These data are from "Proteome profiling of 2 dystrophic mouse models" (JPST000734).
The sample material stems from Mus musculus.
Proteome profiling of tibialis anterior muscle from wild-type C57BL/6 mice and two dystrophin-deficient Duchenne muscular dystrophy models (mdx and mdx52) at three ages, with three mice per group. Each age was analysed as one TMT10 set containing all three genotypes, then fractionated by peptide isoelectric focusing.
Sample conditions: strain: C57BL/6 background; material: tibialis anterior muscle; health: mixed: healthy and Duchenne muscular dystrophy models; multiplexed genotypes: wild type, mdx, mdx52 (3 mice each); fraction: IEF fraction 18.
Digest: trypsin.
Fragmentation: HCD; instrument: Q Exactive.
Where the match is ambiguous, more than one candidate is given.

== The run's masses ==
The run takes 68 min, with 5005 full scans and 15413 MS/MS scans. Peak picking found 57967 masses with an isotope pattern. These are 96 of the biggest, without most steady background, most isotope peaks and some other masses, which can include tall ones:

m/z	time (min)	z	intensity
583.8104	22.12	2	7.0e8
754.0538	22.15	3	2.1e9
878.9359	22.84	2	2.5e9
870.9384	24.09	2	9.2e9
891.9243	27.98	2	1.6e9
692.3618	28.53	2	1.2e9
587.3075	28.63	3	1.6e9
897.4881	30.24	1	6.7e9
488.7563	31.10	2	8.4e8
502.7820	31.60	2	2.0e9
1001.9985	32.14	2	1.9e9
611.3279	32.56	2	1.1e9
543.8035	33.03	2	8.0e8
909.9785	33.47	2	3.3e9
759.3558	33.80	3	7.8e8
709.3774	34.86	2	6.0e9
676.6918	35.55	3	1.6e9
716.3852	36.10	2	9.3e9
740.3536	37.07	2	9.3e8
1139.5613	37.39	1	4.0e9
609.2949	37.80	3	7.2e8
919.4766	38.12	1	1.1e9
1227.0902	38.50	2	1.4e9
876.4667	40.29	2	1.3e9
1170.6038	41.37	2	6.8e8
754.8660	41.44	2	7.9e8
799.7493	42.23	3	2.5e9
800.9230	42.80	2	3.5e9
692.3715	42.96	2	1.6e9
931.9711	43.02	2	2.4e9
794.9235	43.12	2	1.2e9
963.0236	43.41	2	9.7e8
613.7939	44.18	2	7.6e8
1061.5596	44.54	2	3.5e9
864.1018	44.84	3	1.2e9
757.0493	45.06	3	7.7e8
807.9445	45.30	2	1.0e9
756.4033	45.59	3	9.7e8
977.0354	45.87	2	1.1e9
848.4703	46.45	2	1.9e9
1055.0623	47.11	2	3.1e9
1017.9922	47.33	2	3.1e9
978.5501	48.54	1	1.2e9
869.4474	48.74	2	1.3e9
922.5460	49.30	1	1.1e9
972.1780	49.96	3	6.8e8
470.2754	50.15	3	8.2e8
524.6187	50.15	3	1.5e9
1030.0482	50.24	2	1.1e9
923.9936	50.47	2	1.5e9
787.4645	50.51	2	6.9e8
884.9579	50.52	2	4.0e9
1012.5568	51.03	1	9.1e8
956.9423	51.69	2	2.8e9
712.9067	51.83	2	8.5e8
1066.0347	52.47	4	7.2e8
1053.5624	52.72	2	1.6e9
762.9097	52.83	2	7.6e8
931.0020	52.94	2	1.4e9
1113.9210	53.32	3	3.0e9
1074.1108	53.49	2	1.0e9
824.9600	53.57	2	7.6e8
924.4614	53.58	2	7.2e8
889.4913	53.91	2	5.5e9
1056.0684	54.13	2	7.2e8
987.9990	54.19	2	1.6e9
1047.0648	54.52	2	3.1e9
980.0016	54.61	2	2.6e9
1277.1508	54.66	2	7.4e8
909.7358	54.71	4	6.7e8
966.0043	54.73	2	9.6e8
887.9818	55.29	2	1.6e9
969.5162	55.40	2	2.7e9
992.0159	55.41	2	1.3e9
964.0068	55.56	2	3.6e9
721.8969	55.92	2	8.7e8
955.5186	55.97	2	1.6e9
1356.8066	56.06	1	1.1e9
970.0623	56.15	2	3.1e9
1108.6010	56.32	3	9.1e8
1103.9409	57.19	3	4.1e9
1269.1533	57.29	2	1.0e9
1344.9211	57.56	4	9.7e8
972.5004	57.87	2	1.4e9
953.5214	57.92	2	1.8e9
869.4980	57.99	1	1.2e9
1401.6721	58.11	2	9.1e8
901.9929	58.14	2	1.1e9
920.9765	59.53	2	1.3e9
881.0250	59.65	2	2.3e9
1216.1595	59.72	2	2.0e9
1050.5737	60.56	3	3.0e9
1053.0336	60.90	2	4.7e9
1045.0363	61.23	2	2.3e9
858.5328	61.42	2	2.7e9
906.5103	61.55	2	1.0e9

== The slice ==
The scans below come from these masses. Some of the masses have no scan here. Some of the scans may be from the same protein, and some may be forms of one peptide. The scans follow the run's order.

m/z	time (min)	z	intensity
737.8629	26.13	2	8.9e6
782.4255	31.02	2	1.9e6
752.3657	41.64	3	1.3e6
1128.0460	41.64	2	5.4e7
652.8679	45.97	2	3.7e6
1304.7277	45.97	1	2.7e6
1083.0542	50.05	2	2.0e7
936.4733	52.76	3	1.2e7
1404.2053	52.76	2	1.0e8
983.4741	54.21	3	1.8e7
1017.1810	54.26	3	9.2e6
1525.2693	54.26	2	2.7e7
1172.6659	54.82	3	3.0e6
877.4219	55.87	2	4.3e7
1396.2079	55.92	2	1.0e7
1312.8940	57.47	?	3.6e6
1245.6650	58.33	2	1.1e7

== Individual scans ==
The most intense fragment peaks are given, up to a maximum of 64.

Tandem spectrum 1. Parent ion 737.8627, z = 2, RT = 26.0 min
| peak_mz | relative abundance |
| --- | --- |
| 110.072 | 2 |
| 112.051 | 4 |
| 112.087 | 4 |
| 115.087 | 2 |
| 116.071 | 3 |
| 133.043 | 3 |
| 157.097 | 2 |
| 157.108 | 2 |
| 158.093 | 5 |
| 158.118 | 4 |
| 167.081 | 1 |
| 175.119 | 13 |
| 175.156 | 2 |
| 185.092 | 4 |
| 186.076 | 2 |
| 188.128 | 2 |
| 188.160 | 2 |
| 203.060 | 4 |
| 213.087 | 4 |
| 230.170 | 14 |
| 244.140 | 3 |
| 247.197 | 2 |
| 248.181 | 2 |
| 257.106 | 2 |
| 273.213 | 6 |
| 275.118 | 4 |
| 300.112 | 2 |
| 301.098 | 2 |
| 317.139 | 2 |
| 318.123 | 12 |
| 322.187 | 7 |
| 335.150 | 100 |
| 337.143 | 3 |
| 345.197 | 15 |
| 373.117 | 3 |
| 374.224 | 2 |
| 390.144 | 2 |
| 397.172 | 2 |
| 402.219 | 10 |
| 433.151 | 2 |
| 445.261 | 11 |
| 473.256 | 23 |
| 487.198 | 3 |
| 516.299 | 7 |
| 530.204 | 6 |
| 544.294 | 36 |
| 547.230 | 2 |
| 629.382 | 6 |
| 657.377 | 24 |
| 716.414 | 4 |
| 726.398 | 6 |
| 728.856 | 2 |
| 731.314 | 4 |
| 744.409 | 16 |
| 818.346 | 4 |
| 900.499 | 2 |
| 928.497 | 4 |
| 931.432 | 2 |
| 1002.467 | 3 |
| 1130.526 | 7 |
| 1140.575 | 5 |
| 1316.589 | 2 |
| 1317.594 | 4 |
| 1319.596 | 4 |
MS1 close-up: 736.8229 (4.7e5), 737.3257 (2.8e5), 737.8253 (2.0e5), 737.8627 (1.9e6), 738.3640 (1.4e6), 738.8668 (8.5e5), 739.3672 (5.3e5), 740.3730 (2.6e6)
Ranking:
#1 (tmt)-DGAALSPSPDC(cam)R	0.99
Peaks accounted for:
- y2, 335.150
- b4, 544.294
- b5, 657.377
- b3, 473.256
- b6, 744.409
- b1, 345.197
- tag ion, 230.170
- y1, 175.119
- y2-NH3, 318.123
- a3, 445.261
- b2, 402.219
- y11, 1130.526
- a4, 516.299
- b6-H2O, 726.398
- y4-NH3, 530.204
- a5, 629.382
- b10, 1140.575
- y1-NH3, 158.093
- y6, 731.314
- internal-SP, 185.092
- y7, 818.346
- immonium R-NH3, 112.087
- a6, 716.414
- b8, 928.497
- internal-PD, 213.087
- internal-PDC(cam), 373.117
- y9, 1002.467
- immonium C(cam), 133.043
- y8, 931.432
- y4, 547.230
- a2, 374.224
- parent-H2O^2, 728.856
- internal-SP-CO, 157.097
- y2-H2O, 317.139
- y3-NH3, 433.151
- internal-PSPD, 397.172
- a8, 900.499
- y1-H2O, 157.108
- internal-SP-H2O, 167.081

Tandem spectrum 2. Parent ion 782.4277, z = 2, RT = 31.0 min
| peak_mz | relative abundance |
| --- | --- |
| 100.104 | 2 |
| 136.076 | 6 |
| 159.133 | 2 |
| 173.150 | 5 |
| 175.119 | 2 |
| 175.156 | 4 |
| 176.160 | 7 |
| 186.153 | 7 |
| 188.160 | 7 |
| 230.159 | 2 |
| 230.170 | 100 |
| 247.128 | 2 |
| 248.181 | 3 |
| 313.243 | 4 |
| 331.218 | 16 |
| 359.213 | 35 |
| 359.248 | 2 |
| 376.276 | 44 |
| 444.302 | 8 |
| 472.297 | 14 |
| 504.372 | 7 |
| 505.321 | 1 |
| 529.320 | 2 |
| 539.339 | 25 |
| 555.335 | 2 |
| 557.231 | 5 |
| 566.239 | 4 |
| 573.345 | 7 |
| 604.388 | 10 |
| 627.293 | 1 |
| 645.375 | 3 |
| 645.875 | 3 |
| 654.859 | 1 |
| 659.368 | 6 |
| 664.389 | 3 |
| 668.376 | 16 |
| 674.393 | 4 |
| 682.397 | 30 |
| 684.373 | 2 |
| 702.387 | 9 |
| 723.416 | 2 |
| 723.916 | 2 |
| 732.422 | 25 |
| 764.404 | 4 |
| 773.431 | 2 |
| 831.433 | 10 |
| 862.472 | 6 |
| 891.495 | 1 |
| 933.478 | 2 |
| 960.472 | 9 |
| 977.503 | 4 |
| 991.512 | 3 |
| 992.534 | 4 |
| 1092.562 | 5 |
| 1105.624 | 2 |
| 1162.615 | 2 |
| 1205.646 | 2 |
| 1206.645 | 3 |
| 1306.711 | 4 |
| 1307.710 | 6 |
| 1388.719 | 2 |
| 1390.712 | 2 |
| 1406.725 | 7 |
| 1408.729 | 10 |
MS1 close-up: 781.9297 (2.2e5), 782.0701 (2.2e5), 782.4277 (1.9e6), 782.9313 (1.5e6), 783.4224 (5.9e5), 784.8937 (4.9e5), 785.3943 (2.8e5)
Ranking:
#1 (tmt)-ELTEEEK(succ)K(tmt)	0.90
Peaks accounted for:
- tag ion, 230.170
- y1, 376.276
- b1, 359.213
- a1, 331.218
- b2, 472.297
- b5, 831.433
- y2, 604.388
- b4, 702.387
- b6, 960.472
- a2, 444.302
- b3, 573.345
- y4, 862.472
- y6, 1092.562
- a4, 674.393
- y5, 991.512
- y7, 1205.646
- b4-H2O, 684.373
- b3-H2O, 555.335
- parent-H2O^2, 773.431
- y1-NH3, 359.248

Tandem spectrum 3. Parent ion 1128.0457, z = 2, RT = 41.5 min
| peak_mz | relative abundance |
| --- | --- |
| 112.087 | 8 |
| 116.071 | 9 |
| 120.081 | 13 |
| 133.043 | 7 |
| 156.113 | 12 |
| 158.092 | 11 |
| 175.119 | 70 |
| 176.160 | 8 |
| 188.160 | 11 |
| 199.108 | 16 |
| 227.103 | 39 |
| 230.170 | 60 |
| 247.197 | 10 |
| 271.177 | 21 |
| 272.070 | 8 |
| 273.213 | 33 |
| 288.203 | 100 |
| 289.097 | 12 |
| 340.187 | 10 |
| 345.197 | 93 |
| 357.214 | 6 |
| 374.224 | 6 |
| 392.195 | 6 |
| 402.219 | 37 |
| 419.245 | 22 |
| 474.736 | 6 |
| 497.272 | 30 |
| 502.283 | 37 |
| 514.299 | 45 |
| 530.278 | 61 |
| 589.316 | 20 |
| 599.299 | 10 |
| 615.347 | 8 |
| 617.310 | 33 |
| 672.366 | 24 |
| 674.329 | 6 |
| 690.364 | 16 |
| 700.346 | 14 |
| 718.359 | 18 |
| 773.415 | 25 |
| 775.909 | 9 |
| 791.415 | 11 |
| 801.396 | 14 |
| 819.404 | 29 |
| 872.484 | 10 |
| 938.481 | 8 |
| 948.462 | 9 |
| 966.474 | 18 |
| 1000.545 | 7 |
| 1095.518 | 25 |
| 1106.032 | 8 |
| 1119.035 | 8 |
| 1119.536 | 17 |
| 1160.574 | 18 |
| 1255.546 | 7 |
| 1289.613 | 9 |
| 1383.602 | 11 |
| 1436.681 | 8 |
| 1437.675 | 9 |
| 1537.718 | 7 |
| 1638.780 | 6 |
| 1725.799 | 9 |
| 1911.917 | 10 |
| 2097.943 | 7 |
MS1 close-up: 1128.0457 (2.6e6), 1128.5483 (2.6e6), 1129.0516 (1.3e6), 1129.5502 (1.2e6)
Ranking:
#1 (tmt)-N(deam)GQSTTFEC(cam)QVTGTPEIR	0.99
Peaks accounted for:
- y2, 288.203
- b1, 345.197
- y1, 175.119
- b3, 530.278
- tag ion, 230.170
- y4, 514.299
- internal-PE, 227.103
- a3, 502.283
- b2, 402.219
- b4, 617.310
- y4-NH3, 497.272
- b6, 819.404
- b8, 1095.518
- y7, 773.415
- y6, 672.366
- y2-NH3, 271.177
- a4, 589.316
- y10, 1160.574
- b7, 966.474
- b5, 718.359
- parent-NH3^2, 1119.536
- internal-TP, 199.108
- a5, 690.364
- b6-H2O, 801.396
- b5-H2O, 700.346
- immonium F, 120.081
- internal-C(cam)Q, 289.097
- b10, 1383.602
- a6, 791.415
- y1-NH3, 158.092
- y8, 872.484
- b4-H2O, 599.299
- internal-PEI, 340.187
- y11, 1289.613
- y15, 1725.799
- b7-H2O, 948.462
- y12 13C, 1437.675
- y5, 615.347
- a7, 938.481
- immonium R-NH3, 112.087
- parent-H2O^2, 1119.035
- y12, 1436.681
- immonium C(cam), 133.043
- b9, 1255.546
- y9, 1000.545
- a2, 374.224
- y14, 1638.780

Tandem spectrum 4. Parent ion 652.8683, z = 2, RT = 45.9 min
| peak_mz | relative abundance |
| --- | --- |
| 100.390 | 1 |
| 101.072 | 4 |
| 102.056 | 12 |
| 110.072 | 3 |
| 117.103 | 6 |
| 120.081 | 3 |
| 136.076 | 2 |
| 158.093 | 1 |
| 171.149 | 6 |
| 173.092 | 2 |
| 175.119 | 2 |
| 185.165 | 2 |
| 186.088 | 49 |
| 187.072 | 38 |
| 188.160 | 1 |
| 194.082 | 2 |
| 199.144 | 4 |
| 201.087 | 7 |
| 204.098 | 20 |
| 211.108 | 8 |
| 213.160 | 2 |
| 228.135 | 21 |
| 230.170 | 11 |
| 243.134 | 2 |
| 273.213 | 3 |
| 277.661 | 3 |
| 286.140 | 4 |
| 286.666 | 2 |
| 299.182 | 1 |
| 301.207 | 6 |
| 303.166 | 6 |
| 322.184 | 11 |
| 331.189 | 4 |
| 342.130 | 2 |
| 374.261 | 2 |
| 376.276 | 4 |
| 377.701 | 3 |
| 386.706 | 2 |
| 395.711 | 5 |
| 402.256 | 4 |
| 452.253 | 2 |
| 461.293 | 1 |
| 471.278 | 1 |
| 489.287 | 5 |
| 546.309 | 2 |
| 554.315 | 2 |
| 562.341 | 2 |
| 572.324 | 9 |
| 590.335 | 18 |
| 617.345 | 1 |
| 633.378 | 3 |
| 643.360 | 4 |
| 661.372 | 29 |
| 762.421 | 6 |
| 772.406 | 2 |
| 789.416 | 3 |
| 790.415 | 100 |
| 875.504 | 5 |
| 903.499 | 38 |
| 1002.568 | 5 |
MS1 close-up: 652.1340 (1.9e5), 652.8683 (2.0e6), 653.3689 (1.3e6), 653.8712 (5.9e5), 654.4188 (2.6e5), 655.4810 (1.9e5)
Ranking:
#1 (tmt)-ATSTAELVVQG	0.99
Peaks accounted for:
- b6, 790.415
- y2-H2O, 186.088
- y2-NH3, 187.072
- b7, 903.499
- b5, 661.372
- internal-VQ, 228.135
- y2, 204.098
- b4, 590.335
- immonium E, 102.056
- tag ion, 230.170
- b4-H2O, 572.324
- internal-AE, 201.087
- a6, 762.421
- y3, 303.166
- internal-VV-CO, 171.149
- b1, 301.207
- b3, 489.287
- a7, 875.504
- b8, 1002.568
- b2, 402.256
- y3-NH3, 286.140
- b5-H2O, 643.360
- immonium Q, 101.072
- internal-VV, 199.144
- a5, 633.378
- a1, 273.213
- internal-LV, 213.160
- a4, 562.341
- internal-EL, 243.134
- b6-H2O, 772.406
- internal-LV-CO, 185.165
- internal-TA, 173.092
- a2, 374.261
- b3-H2O, 471.278
- a3, 461.293

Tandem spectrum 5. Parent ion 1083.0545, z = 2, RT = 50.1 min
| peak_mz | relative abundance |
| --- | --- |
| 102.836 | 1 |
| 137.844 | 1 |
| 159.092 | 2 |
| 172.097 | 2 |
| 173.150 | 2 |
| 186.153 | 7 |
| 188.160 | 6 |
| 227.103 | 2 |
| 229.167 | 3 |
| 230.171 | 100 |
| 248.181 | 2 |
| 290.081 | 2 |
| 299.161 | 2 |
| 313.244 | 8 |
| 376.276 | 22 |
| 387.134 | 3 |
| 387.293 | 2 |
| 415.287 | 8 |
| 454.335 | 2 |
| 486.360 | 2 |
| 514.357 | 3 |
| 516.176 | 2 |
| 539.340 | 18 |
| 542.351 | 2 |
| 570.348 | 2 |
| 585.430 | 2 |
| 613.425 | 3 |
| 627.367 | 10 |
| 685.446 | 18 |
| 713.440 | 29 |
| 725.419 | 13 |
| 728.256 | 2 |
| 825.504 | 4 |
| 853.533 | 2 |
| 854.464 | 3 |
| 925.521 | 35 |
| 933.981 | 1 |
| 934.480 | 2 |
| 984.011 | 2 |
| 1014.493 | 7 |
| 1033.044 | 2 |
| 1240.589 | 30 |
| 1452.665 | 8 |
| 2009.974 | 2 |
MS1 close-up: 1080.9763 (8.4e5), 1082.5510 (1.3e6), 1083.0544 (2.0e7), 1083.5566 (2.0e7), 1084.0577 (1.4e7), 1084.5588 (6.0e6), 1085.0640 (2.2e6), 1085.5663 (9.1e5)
Ranking:
#1 (tmt)-VVGK(succ)PDPEC(cam)EWYK(tmt)	0.90
Peaks accounted for:
- tag ion, 230.171
- b6, 925.521
- y7, 1240.589
- b4, 713.440
- y1, 376.276
- y2, 539.340
- a4, 685.446
- y3, 725.419
- y9, 1452.665
- y5, 1014.493
- internal-PEC(cam), 387.134
- y4, 854.464
- immonium W, 159.092
- internal-PEC(cam)E, 516.176
- internal-PE, 227.103
- internal-EC(cam), 290.081
- internal-PDPEC(cam)E, 728.256

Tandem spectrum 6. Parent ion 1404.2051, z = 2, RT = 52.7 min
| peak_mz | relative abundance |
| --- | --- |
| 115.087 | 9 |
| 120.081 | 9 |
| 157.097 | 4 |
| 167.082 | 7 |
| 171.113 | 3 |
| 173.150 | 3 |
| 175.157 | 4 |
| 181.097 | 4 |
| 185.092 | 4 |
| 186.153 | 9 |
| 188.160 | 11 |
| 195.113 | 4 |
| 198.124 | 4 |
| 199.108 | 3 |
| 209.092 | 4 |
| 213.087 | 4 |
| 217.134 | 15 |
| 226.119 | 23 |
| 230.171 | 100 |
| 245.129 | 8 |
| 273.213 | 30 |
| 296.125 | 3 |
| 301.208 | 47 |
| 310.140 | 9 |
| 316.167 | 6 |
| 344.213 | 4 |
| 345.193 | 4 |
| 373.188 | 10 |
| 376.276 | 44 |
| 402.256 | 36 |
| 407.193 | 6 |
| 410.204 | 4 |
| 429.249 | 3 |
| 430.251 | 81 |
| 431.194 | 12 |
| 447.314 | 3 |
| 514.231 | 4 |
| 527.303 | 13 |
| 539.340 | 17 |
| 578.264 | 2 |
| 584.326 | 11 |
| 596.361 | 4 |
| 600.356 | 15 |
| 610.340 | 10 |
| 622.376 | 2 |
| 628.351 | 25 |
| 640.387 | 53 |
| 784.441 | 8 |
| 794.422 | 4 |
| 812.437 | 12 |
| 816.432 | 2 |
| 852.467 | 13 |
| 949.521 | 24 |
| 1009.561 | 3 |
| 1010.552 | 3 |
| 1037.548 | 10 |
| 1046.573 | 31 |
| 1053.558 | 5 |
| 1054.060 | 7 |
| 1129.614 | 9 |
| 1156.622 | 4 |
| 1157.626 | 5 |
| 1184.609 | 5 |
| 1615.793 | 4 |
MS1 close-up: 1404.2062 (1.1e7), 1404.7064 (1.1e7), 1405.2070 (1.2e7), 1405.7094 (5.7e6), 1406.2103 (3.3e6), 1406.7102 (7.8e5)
Ranking:
#1 (tmt)-AEPTPSPQFPFADM(ox)PPPDTYK(tmt)	0.99
Peaks accounted for:
- tag ion, 230.171
- b2, 430.251
- y3, 640.387
- b1, 301.208
- y1, 376.276
- a2, 402.256
- y7, 1046.573
- a1, 273.213
- b4, 628.351
- y6, 949.521
- internal-PQ, 226.119
- y2, 539.340
- internal-FP-CO, 217.134
- a4, 600.356
- b3, 527.303
- y5, 852.467
- b6, 812.437
- internal-PFAD, 431.194
- b8, 1037.548
- internal-PQF, 373.188
- b4-H2O, 610.340
- y8-CH4SO, 1129.614
- internal-PPD, 310.140
- immonium F, 120.081
- a6, 784.441
- internal-FP, 245.129
- internal-PS-H2O, 167.082
- internal-PPPD, 407.193
- internal-PFA, 316.167
- a9 13C, 1157.626
- b9, 1184.609
- internal-PS-CO, 157.097
- a9, 1156.622
- internal-PT-H2O, 181.097
- internal-PD, 213.087
- internal-PSPQ, 410.204
- internal-PQ-CO, 198.124
- b6-H2O, 794.422
- internal-PS, 185.092
- internal-PP, 195.113
- internal-PT, 199.108
- internal-PT-CO, 171.113
- y3-H2O, 622.376

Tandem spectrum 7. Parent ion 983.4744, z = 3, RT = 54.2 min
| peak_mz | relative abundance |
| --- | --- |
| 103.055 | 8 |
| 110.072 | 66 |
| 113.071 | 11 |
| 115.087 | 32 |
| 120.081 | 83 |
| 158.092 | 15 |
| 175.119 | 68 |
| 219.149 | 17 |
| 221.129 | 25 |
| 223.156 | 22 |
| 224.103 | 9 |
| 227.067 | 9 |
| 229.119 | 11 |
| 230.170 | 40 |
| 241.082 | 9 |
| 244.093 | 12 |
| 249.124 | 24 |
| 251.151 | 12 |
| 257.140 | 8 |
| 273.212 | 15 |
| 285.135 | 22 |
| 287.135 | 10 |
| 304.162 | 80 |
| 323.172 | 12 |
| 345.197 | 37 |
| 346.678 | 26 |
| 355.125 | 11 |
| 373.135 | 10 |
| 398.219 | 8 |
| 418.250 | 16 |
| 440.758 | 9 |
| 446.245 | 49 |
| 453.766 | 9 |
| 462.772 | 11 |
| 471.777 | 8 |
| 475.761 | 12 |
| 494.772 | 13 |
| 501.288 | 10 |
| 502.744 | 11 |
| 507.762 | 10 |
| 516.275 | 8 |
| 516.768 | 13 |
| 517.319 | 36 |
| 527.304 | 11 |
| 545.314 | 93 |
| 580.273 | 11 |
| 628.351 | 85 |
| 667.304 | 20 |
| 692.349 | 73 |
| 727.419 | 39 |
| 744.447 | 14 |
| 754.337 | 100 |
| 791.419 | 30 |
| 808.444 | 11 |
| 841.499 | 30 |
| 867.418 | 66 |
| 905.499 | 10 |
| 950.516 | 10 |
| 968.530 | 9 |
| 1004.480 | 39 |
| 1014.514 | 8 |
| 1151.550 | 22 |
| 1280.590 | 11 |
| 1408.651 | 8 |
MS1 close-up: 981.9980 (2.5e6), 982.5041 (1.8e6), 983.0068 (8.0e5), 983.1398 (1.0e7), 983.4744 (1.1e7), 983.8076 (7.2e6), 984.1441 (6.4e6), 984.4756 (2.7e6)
Ranking:
#1 (tmt)-DTVM(ox)VRTFVEDQEFHISSFEER via the M+2 peak	0.65
#2 (tmt)-DTVM(ox)VRTFVEDQ(deam)EFHISSFEER via the M+1 peak	0.25
The extra dalton could be deamidation or an isotope peak.
Peaks accounted for (first sequence):
- y6, 754.337
- b3, 545.314
- b4-CH4SO, 628.351
- immonium F, 120.081
- y2, 304.162
- b4, 692.349
- y1, 175.119
- y7, 867.418
- immonium H, 110.072
- b2, 446.245
- tag ion, 230.170
- y8, 1004.480
- b5-CH4SO, 727.419
- b1, 345.197
- a3, 517.319
- b5, 791.419
- internal-TF-CO, 221.129
- internal-TF, 249.124
- y9, 1151.550
- internal-FH, 285.135
- internal-HI-CO, 223.156
- y5, 667.304
- a2, 418.250
- y1-NH3, 158.092
- internal-HI, 251.151
- internal-DQ, 244.093
- y10, 1280.590
- internal-VE, 229.119
- internal-EDQ-H2O, 355.125
- y4, 580.273
- b3-H2O, 527.304
- y8^2, 502.744
- y2-NH3, 287.135
- internal-EDQ, 373.135
- internal-FH-CO, 257.140
- y11, 1408.651
- internal-FHI, 398.219
- b7-NH3^2, 516.275

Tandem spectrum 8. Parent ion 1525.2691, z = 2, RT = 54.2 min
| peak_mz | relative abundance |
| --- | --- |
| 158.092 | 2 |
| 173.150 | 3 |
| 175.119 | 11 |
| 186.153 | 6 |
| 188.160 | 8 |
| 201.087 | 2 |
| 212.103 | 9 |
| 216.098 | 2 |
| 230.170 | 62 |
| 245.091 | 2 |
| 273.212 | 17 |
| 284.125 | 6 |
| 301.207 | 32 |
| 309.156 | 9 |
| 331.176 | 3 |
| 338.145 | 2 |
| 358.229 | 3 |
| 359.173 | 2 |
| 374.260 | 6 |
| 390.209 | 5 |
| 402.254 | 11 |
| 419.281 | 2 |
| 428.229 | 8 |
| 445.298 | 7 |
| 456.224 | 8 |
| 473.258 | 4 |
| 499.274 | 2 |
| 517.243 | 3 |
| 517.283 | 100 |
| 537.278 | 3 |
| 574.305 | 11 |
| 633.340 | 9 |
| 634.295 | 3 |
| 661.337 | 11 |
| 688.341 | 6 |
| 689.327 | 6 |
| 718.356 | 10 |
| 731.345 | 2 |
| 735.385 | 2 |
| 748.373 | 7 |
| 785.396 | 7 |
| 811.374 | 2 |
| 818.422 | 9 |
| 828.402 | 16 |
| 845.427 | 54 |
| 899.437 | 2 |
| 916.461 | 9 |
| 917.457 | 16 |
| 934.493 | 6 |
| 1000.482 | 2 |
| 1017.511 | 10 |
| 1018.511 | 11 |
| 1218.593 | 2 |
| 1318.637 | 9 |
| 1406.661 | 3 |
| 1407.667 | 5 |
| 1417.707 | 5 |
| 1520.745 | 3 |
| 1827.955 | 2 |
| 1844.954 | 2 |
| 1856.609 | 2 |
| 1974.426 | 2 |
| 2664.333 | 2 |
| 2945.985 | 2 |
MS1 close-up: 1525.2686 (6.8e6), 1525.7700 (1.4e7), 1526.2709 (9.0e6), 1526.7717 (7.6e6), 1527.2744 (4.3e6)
Ranking:
#1 (tmt)-ATN(deam)GSGQATSTAELLVTAETAPPNFSQR	0.99
Peaks accounted for:
- b3, 517.283
- tag ion, 230.170
- y7, 845.427
- b1, 301.207
- a1, 273.212
- b8, 917.457
- b7-H2O, 828.402
- b2, 402.254
- b5, 661.337
- b4, 574.305
- y9 13C, 1018.511
- y1, 175.119
- b6, 718.356
- y9, 1017.511
- y12, 1318.637
- internal-PN, 212.103
- y8, 916.461
- internal-PPN, 309.156
- a5, 633.340
- internal-PPNF, 456.224
- y6, 748.373
- a2, 374.260
- y3, 390.209
- b13 13C, 1407.667
- y13, 1417.707
- b13, 1406.661
- y4, 537.278
- y5-NH3, 634.295
- internal-PNF, 359.173
- b9-H2O, 1000.482
- b8-H2O, 899.437
- y1-NH3, 158.092
- internal-AE, 201.087
- b3-H2O, 499.274
- y6-NH3, 731.345
- internal-SQ, 216.098

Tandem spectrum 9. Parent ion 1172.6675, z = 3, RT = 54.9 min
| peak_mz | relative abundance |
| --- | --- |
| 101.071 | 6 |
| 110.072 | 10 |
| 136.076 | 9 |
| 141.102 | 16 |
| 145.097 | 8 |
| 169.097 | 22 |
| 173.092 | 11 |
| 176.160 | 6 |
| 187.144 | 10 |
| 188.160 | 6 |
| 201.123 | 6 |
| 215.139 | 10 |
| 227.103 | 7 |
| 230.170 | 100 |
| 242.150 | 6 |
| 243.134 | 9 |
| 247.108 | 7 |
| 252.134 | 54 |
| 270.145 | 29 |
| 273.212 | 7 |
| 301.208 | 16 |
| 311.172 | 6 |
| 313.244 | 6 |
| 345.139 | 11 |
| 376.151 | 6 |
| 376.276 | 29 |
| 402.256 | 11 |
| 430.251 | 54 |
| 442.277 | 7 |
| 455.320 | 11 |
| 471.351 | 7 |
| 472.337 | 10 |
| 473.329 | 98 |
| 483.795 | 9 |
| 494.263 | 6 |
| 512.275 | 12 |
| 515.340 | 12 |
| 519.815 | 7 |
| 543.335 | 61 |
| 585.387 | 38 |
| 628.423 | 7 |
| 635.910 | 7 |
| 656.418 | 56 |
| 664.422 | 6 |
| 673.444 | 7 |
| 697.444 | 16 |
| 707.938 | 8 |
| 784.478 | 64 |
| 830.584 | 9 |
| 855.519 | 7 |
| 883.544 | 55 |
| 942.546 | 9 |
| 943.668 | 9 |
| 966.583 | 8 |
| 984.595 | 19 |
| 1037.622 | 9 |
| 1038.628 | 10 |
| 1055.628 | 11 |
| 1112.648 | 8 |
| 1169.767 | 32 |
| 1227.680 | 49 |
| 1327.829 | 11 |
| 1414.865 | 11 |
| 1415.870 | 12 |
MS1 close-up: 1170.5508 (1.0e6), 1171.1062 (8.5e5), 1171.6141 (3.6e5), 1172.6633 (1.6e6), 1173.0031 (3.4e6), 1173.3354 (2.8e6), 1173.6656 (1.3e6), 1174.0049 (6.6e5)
Ranking:
#1 (tmt)-AELIQVTAGDPATLEYTVSGTPELK(tmt)PK(tmt)	0.99
Peaks accounted for:
- tag ion, 230.170
- y2, 473.329
- b5, 784.478
- b3, 543.335
- b4, 656.418
- b6, 883.544
- b2, 430.251
- internal-PAT-H2O, 252.134
- b10, 1227.680
- y6^2, 585.387
- y6, 1169.767
- y1, 376.276
- internal-PAT, 270.145
- internal-PA, 169.097
- b7, 984.595
- b1, 301.208
- internal-PA-CO, 141.102
- internal-PELK(tmt), 697.444
- y9 13C, 1415.870
- internal-PATLE, 512.275
- a3, 515.340
- y9, 1414.865
- internal-TAGD, 345.139
- y8, 1327.829
- y2-H2O, 455.320
- a2, 402.256
- internal-TA, 173.092
- b8, 1055.628
- b8-H2O 13C, 1038.628
- internal-TL, 215.139
- y4^2, 472.337
- internal-TL-CO, 187.144
- immonium Y, 136.076
- internal-EL, 243.134
- y4, 943.668
- b8-H2O, 1037.622
- y3, 830.584
- b7-H2O, 966.583
- b9, 1112.648
- y9^2, 707.938
- internal-TA-CO, 145.097
- a4, 628.423
- y7^2, 635.910
- a1, 273.212
- internal-LK(tmt), 471.351
- internal-PE, 227.103
- immonium Q, 101.071
- internal-IQ, 242.150
- y8^2, 664.422
- internal-VT, 201.123

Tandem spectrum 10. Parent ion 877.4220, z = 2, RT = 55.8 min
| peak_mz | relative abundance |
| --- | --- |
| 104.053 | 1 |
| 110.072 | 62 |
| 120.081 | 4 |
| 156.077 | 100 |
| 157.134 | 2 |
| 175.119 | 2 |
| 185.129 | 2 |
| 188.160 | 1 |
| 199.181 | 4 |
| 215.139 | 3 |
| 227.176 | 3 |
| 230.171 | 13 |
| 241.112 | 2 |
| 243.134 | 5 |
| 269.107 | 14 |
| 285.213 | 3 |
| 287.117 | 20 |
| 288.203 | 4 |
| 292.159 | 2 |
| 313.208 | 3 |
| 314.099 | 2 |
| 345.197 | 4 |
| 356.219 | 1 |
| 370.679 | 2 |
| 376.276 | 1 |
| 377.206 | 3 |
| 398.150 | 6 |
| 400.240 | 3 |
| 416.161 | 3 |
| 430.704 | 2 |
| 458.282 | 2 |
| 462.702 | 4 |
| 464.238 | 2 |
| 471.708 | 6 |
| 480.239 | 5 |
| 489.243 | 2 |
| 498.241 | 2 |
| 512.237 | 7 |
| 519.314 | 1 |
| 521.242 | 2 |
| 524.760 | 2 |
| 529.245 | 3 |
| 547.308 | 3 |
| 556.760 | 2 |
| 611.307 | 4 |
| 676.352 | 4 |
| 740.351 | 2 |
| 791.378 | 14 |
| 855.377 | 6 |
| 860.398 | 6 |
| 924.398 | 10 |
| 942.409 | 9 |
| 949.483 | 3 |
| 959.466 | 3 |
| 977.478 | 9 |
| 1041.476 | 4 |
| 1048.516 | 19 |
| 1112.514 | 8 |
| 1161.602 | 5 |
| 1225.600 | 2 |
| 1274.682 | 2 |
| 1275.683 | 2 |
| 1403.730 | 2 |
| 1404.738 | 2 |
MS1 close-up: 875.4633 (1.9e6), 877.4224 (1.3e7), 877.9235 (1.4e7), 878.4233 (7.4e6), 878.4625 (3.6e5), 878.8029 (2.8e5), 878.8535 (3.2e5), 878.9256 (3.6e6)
Ranking:
#1 (tmt)-M(ox)SFEDSVAILEMH	0.99
Peaks accounted for:
- y1, 156.077
- immonium H, 110.072
- y2, 287.117
- b8-CH4SO, 1048.516
- b5-CH4SO, 791.378
- y2-H2O, 269.107
- tag ion, 230.171
- b6-H2O, 924.398
- b6, 942.409
- b7-CH4SO, 977.478
- b8, 1112.514
- y3-H2O, 398.150
- b5, 855.377
- b9-CH4SO, 1161.602
- internal-LE, 243.134
- b4-CH4SO, 676.352
- internal-IL-CO, 199.181
- immonium F, 120.081
- b3, 611.307
- b7, 1041.476
- internal-IL, 227.176
- y3, 416.161
- y4, 529.245
- b1, 377.206
- b3-CH4SO, 547.308
- b2-CH4SO, 400.240
- internal-LE-CO, 215.139
- b2, 464.238
- b9, 1225.600
- b4, 740.351
- internal-AI, 185.129
- internal-AI-CO, 157.134
- b11-CH4SO 13C, 1404.738
- b10-CH4SO 13C, 1275.683
- b10-CH4SO, 1274.682
- b11-CH4SO, 1403.730
- immonium M, 104.053
- internal-ILE, 356.219

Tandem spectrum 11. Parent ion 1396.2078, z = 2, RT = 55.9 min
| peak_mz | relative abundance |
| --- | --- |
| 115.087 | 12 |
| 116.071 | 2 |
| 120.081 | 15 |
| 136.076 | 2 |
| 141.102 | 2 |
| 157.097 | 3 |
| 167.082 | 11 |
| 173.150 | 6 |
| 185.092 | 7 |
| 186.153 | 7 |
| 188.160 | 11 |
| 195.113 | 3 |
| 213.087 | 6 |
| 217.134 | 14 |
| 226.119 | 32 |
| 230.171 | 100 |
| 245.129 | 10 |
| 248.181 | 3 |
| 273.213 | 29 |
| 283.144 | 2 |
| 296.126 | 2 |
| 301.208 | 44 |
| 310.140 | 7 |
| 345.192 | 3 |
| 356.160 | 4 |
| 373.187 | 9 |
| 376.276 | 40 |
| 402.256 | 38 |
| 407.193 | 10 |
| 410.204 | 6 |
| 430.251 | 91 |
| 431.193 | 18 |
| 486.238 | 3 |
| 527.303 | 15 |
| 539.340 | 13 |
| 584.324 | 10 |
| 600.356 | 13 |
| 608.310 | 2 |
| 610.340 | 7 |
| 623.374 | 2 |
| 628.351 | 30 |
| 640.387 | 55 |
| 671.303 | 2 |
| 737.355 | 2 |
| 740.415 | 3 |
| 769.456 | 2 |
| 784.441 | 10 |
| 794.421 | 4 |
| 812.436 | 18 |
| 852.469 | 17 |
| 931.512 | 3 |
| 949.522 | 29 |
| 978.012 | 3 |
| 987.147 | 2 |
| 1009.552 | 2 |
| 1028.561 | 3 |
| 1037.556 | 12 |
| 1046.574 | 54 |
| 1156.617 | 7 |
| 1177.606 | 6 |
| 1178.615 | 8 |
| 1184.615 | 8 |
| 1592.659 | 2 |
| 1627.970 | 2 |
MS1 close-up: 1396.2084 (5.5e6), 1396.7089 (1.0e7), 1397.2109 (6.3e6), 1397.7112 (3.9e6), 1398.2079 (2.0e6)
Against scan 6, this peptide measures about 15.99 Da lighter. Recurring here: that scan's b8, b9, y1, y2, y3, y5, y6 and y7.
Ranking:
#1 (tmt)-AEPTPSPQFPFADMPPPDTYK(tmt)	0.99
Peaks accounted for:
- tag ion, 230.171
- b2, 430.251
- y3, 640.387
- y7, 1046.574
- b1, 301.208
- y1, 376.276
- a2, 402.256
- internal-PQ, 226.119
- b4, 628.351
- a1, 273.213
- y6, 949.522
- internal-PFAD, 431.193
- b6, 812.436
- y5, 852.469
- immonium F, 120.081
- b3, 527.303
- internal-FP-CO, 217.134
- y2, 539.340
- a4, 600.356
- b8, 1037.556
- internal-PS-H2O, 167.082
- internal-FP, 245.129
- a6, 784.441
- internal-PPPD, 407.193
- internal-PQF, 373.187
- y8 13C, 1178.615
- b9, 1184.615
- b4-H2O, 610.340
- internal-PPD, 310.140
- a9, 1156.617
- internal-PS, 185.092
- internal-PSPQ, 410.204
- y8, 1177.606
- internal-PD, 213.087
- b6-H2O, 794.421
- internal-PS-CO, 157.097
- y6-H2O, 931.512
- y7-H2O, 1028.561
- internal-PP, 195.113
- a8, 1009.552
- immonium Y, 136.076
- internal-PPPDTY, 671.303

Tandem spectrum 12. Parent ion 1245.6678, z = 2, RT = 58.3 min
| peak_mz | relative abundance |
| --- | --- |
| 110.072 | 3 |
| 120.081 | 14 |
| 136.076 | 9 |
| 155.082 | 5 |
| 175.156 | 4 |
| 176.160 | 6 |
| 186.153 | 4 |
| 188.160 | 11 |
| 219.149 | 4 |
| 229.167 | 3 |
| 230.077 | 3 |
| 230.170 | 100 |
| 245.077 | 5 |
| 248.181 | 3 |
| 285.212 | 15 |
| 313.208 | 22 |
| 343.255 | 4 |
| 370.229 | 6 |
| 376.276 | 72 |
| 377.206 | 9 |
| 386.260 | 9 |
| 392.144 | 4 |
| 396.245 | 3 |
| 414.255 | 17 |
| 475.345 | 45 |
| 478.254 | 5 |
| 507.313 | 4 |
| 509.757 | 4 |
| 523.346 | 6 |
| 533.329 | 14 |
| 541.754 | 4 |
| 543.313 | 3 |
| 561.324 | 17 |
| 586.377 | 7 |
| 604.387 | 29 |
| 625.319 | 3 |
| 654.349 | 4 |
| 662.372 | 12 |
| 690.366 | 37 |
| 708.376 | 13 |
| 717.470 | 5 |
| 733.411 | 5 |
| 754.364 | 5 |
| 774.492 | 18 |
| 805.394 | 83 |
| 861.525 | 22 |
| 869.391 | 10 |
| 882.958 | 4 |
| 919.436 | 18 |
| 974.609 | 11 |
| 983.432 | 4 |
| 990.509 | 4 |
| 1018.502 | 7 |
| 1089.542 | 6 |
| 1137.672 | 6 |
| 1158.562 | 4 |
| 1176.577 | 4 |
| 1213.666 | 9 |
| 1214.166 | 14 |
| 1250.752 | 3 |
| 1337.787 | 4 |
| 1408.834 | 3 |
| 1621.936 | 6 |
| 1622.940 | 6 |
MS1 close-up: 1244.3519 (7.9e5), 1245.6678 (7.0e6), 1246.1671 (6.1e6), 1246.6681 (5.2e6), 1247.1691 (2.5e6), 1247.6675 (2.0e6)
Ranking:
#1 (tmt)-M(ox)TFEN(deam)NVASLYLSGIEVK(tmt)	0.99
Peaks accounted for:
- tag ion, 230.170
- b5-CH4SO, 805.394
- y1, 376.276
- y2, 475.345
- b4-CH4SO, 690.366
- y3, 604.387
- y6, 861.525
- b6-CH4SO, 919.436
- y5, 774.492
- b2-CH4SO, 414.255
- b3-CH4SO, 561.324
- parent-CH4SO^2 13C, 1214.166
- immonium F, 120.081
- y7, 974.609
- b5, 869.391
- immonium Y, 136.076
- b1, 377.206
- parent-CH4SO^2, 1213.666
- y3-H2O, 586.377
- b7-CH4SO, 1018.502
- y13 13C, 1622.940
- y8, 1137.672
- b8-CH4SO, 1089.542
- y13, 1621.936
- y4, 717.470
- b2, 478.254
- b4, 754.364
- y10, 1337.787
- internal-FEN(deam), 392.144
- b9-CH4SO, 1176.577
- b6, 983.432
- y11, 1408.834
- b3, 625.319
- y9, 1250.752

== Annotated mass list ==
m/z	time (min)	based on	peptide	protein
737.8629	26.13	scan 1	(tmt)-DGAALSPSPDC(cam)R	Ttn
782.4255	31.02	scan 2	(tmt)-ELTEEEK(succ)K(tmt)	Ttn
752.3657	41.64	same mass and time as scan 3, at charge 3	(tmt)-N(deam)GQSTTFEC(cam)QVTGTPEIR	Ttn
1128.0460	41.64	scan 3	(tmt)-N(deam)GQSTTFEC(cam)QVTGTPEIR	Ttn
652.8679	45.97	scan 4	(tmt)-ATSTAELVVQG	Ttn
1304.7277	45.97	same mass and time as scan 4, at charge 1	(tmt)-ATSTAELVVQG	Ttn
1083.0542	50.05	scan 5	(tmt)-VVGK(succ)PDPEC(cam)EWYK(tmt)	Ttn
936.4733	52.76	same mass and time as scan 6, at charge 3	(tmt)-AEPTPSPQFPFADM(ox)PPPDTYK(tmt)	Ttn
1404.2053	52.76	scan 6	(tmt)-AEPTPSPQFPFADM(ox)PPPDTYK(tmt)	Ttn
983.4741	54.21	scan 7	(tmt)-DTVM(ox)VRTFVEDQEFHISSFEER via the M+2 peak (uncertain)	Ttn
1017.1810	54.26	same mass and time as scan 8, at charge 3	(tmt)-ATN(deam)GSGQATSTAELLVTAETAPPNFSQR	Ttn
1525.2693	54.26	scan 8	(tmt)-ATN(deam)GSGQATSTAELLVTAETAPPNFSQR	Ttn
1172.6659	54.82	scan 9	(tmt)-AELIQVTAGDPATLEYTVSGTPELK(tmt)PK(tmt)	Ttn
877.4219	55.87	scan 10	(tmt)-M(ox)SFEDSVAILEMH	Ttn
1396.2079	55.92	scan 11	(tmt)-AEPTPSPQFPFADMPPPDTYK(tmt)	Ttn
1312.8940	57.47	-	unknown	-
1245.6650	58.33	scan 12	(tmt)-M(ox)TFEN(deam)NVASLYLSGIEVK(tmt)	Ttn

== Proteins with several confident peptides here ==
- Scans 1, 2, 3, 4, 5, 6, 7, 8, 9, 10, 11 and 12: 11 peptides of Titin (Ttn, A2ASS6). These scans cover residues 82-109, 185-195, 874-894, 1234-1255, 2050-2057, 2107-2119, 4475-4486, 4911-4937, 5422-5439, 5763-5780 and 8242-8254 of its 35213 residues.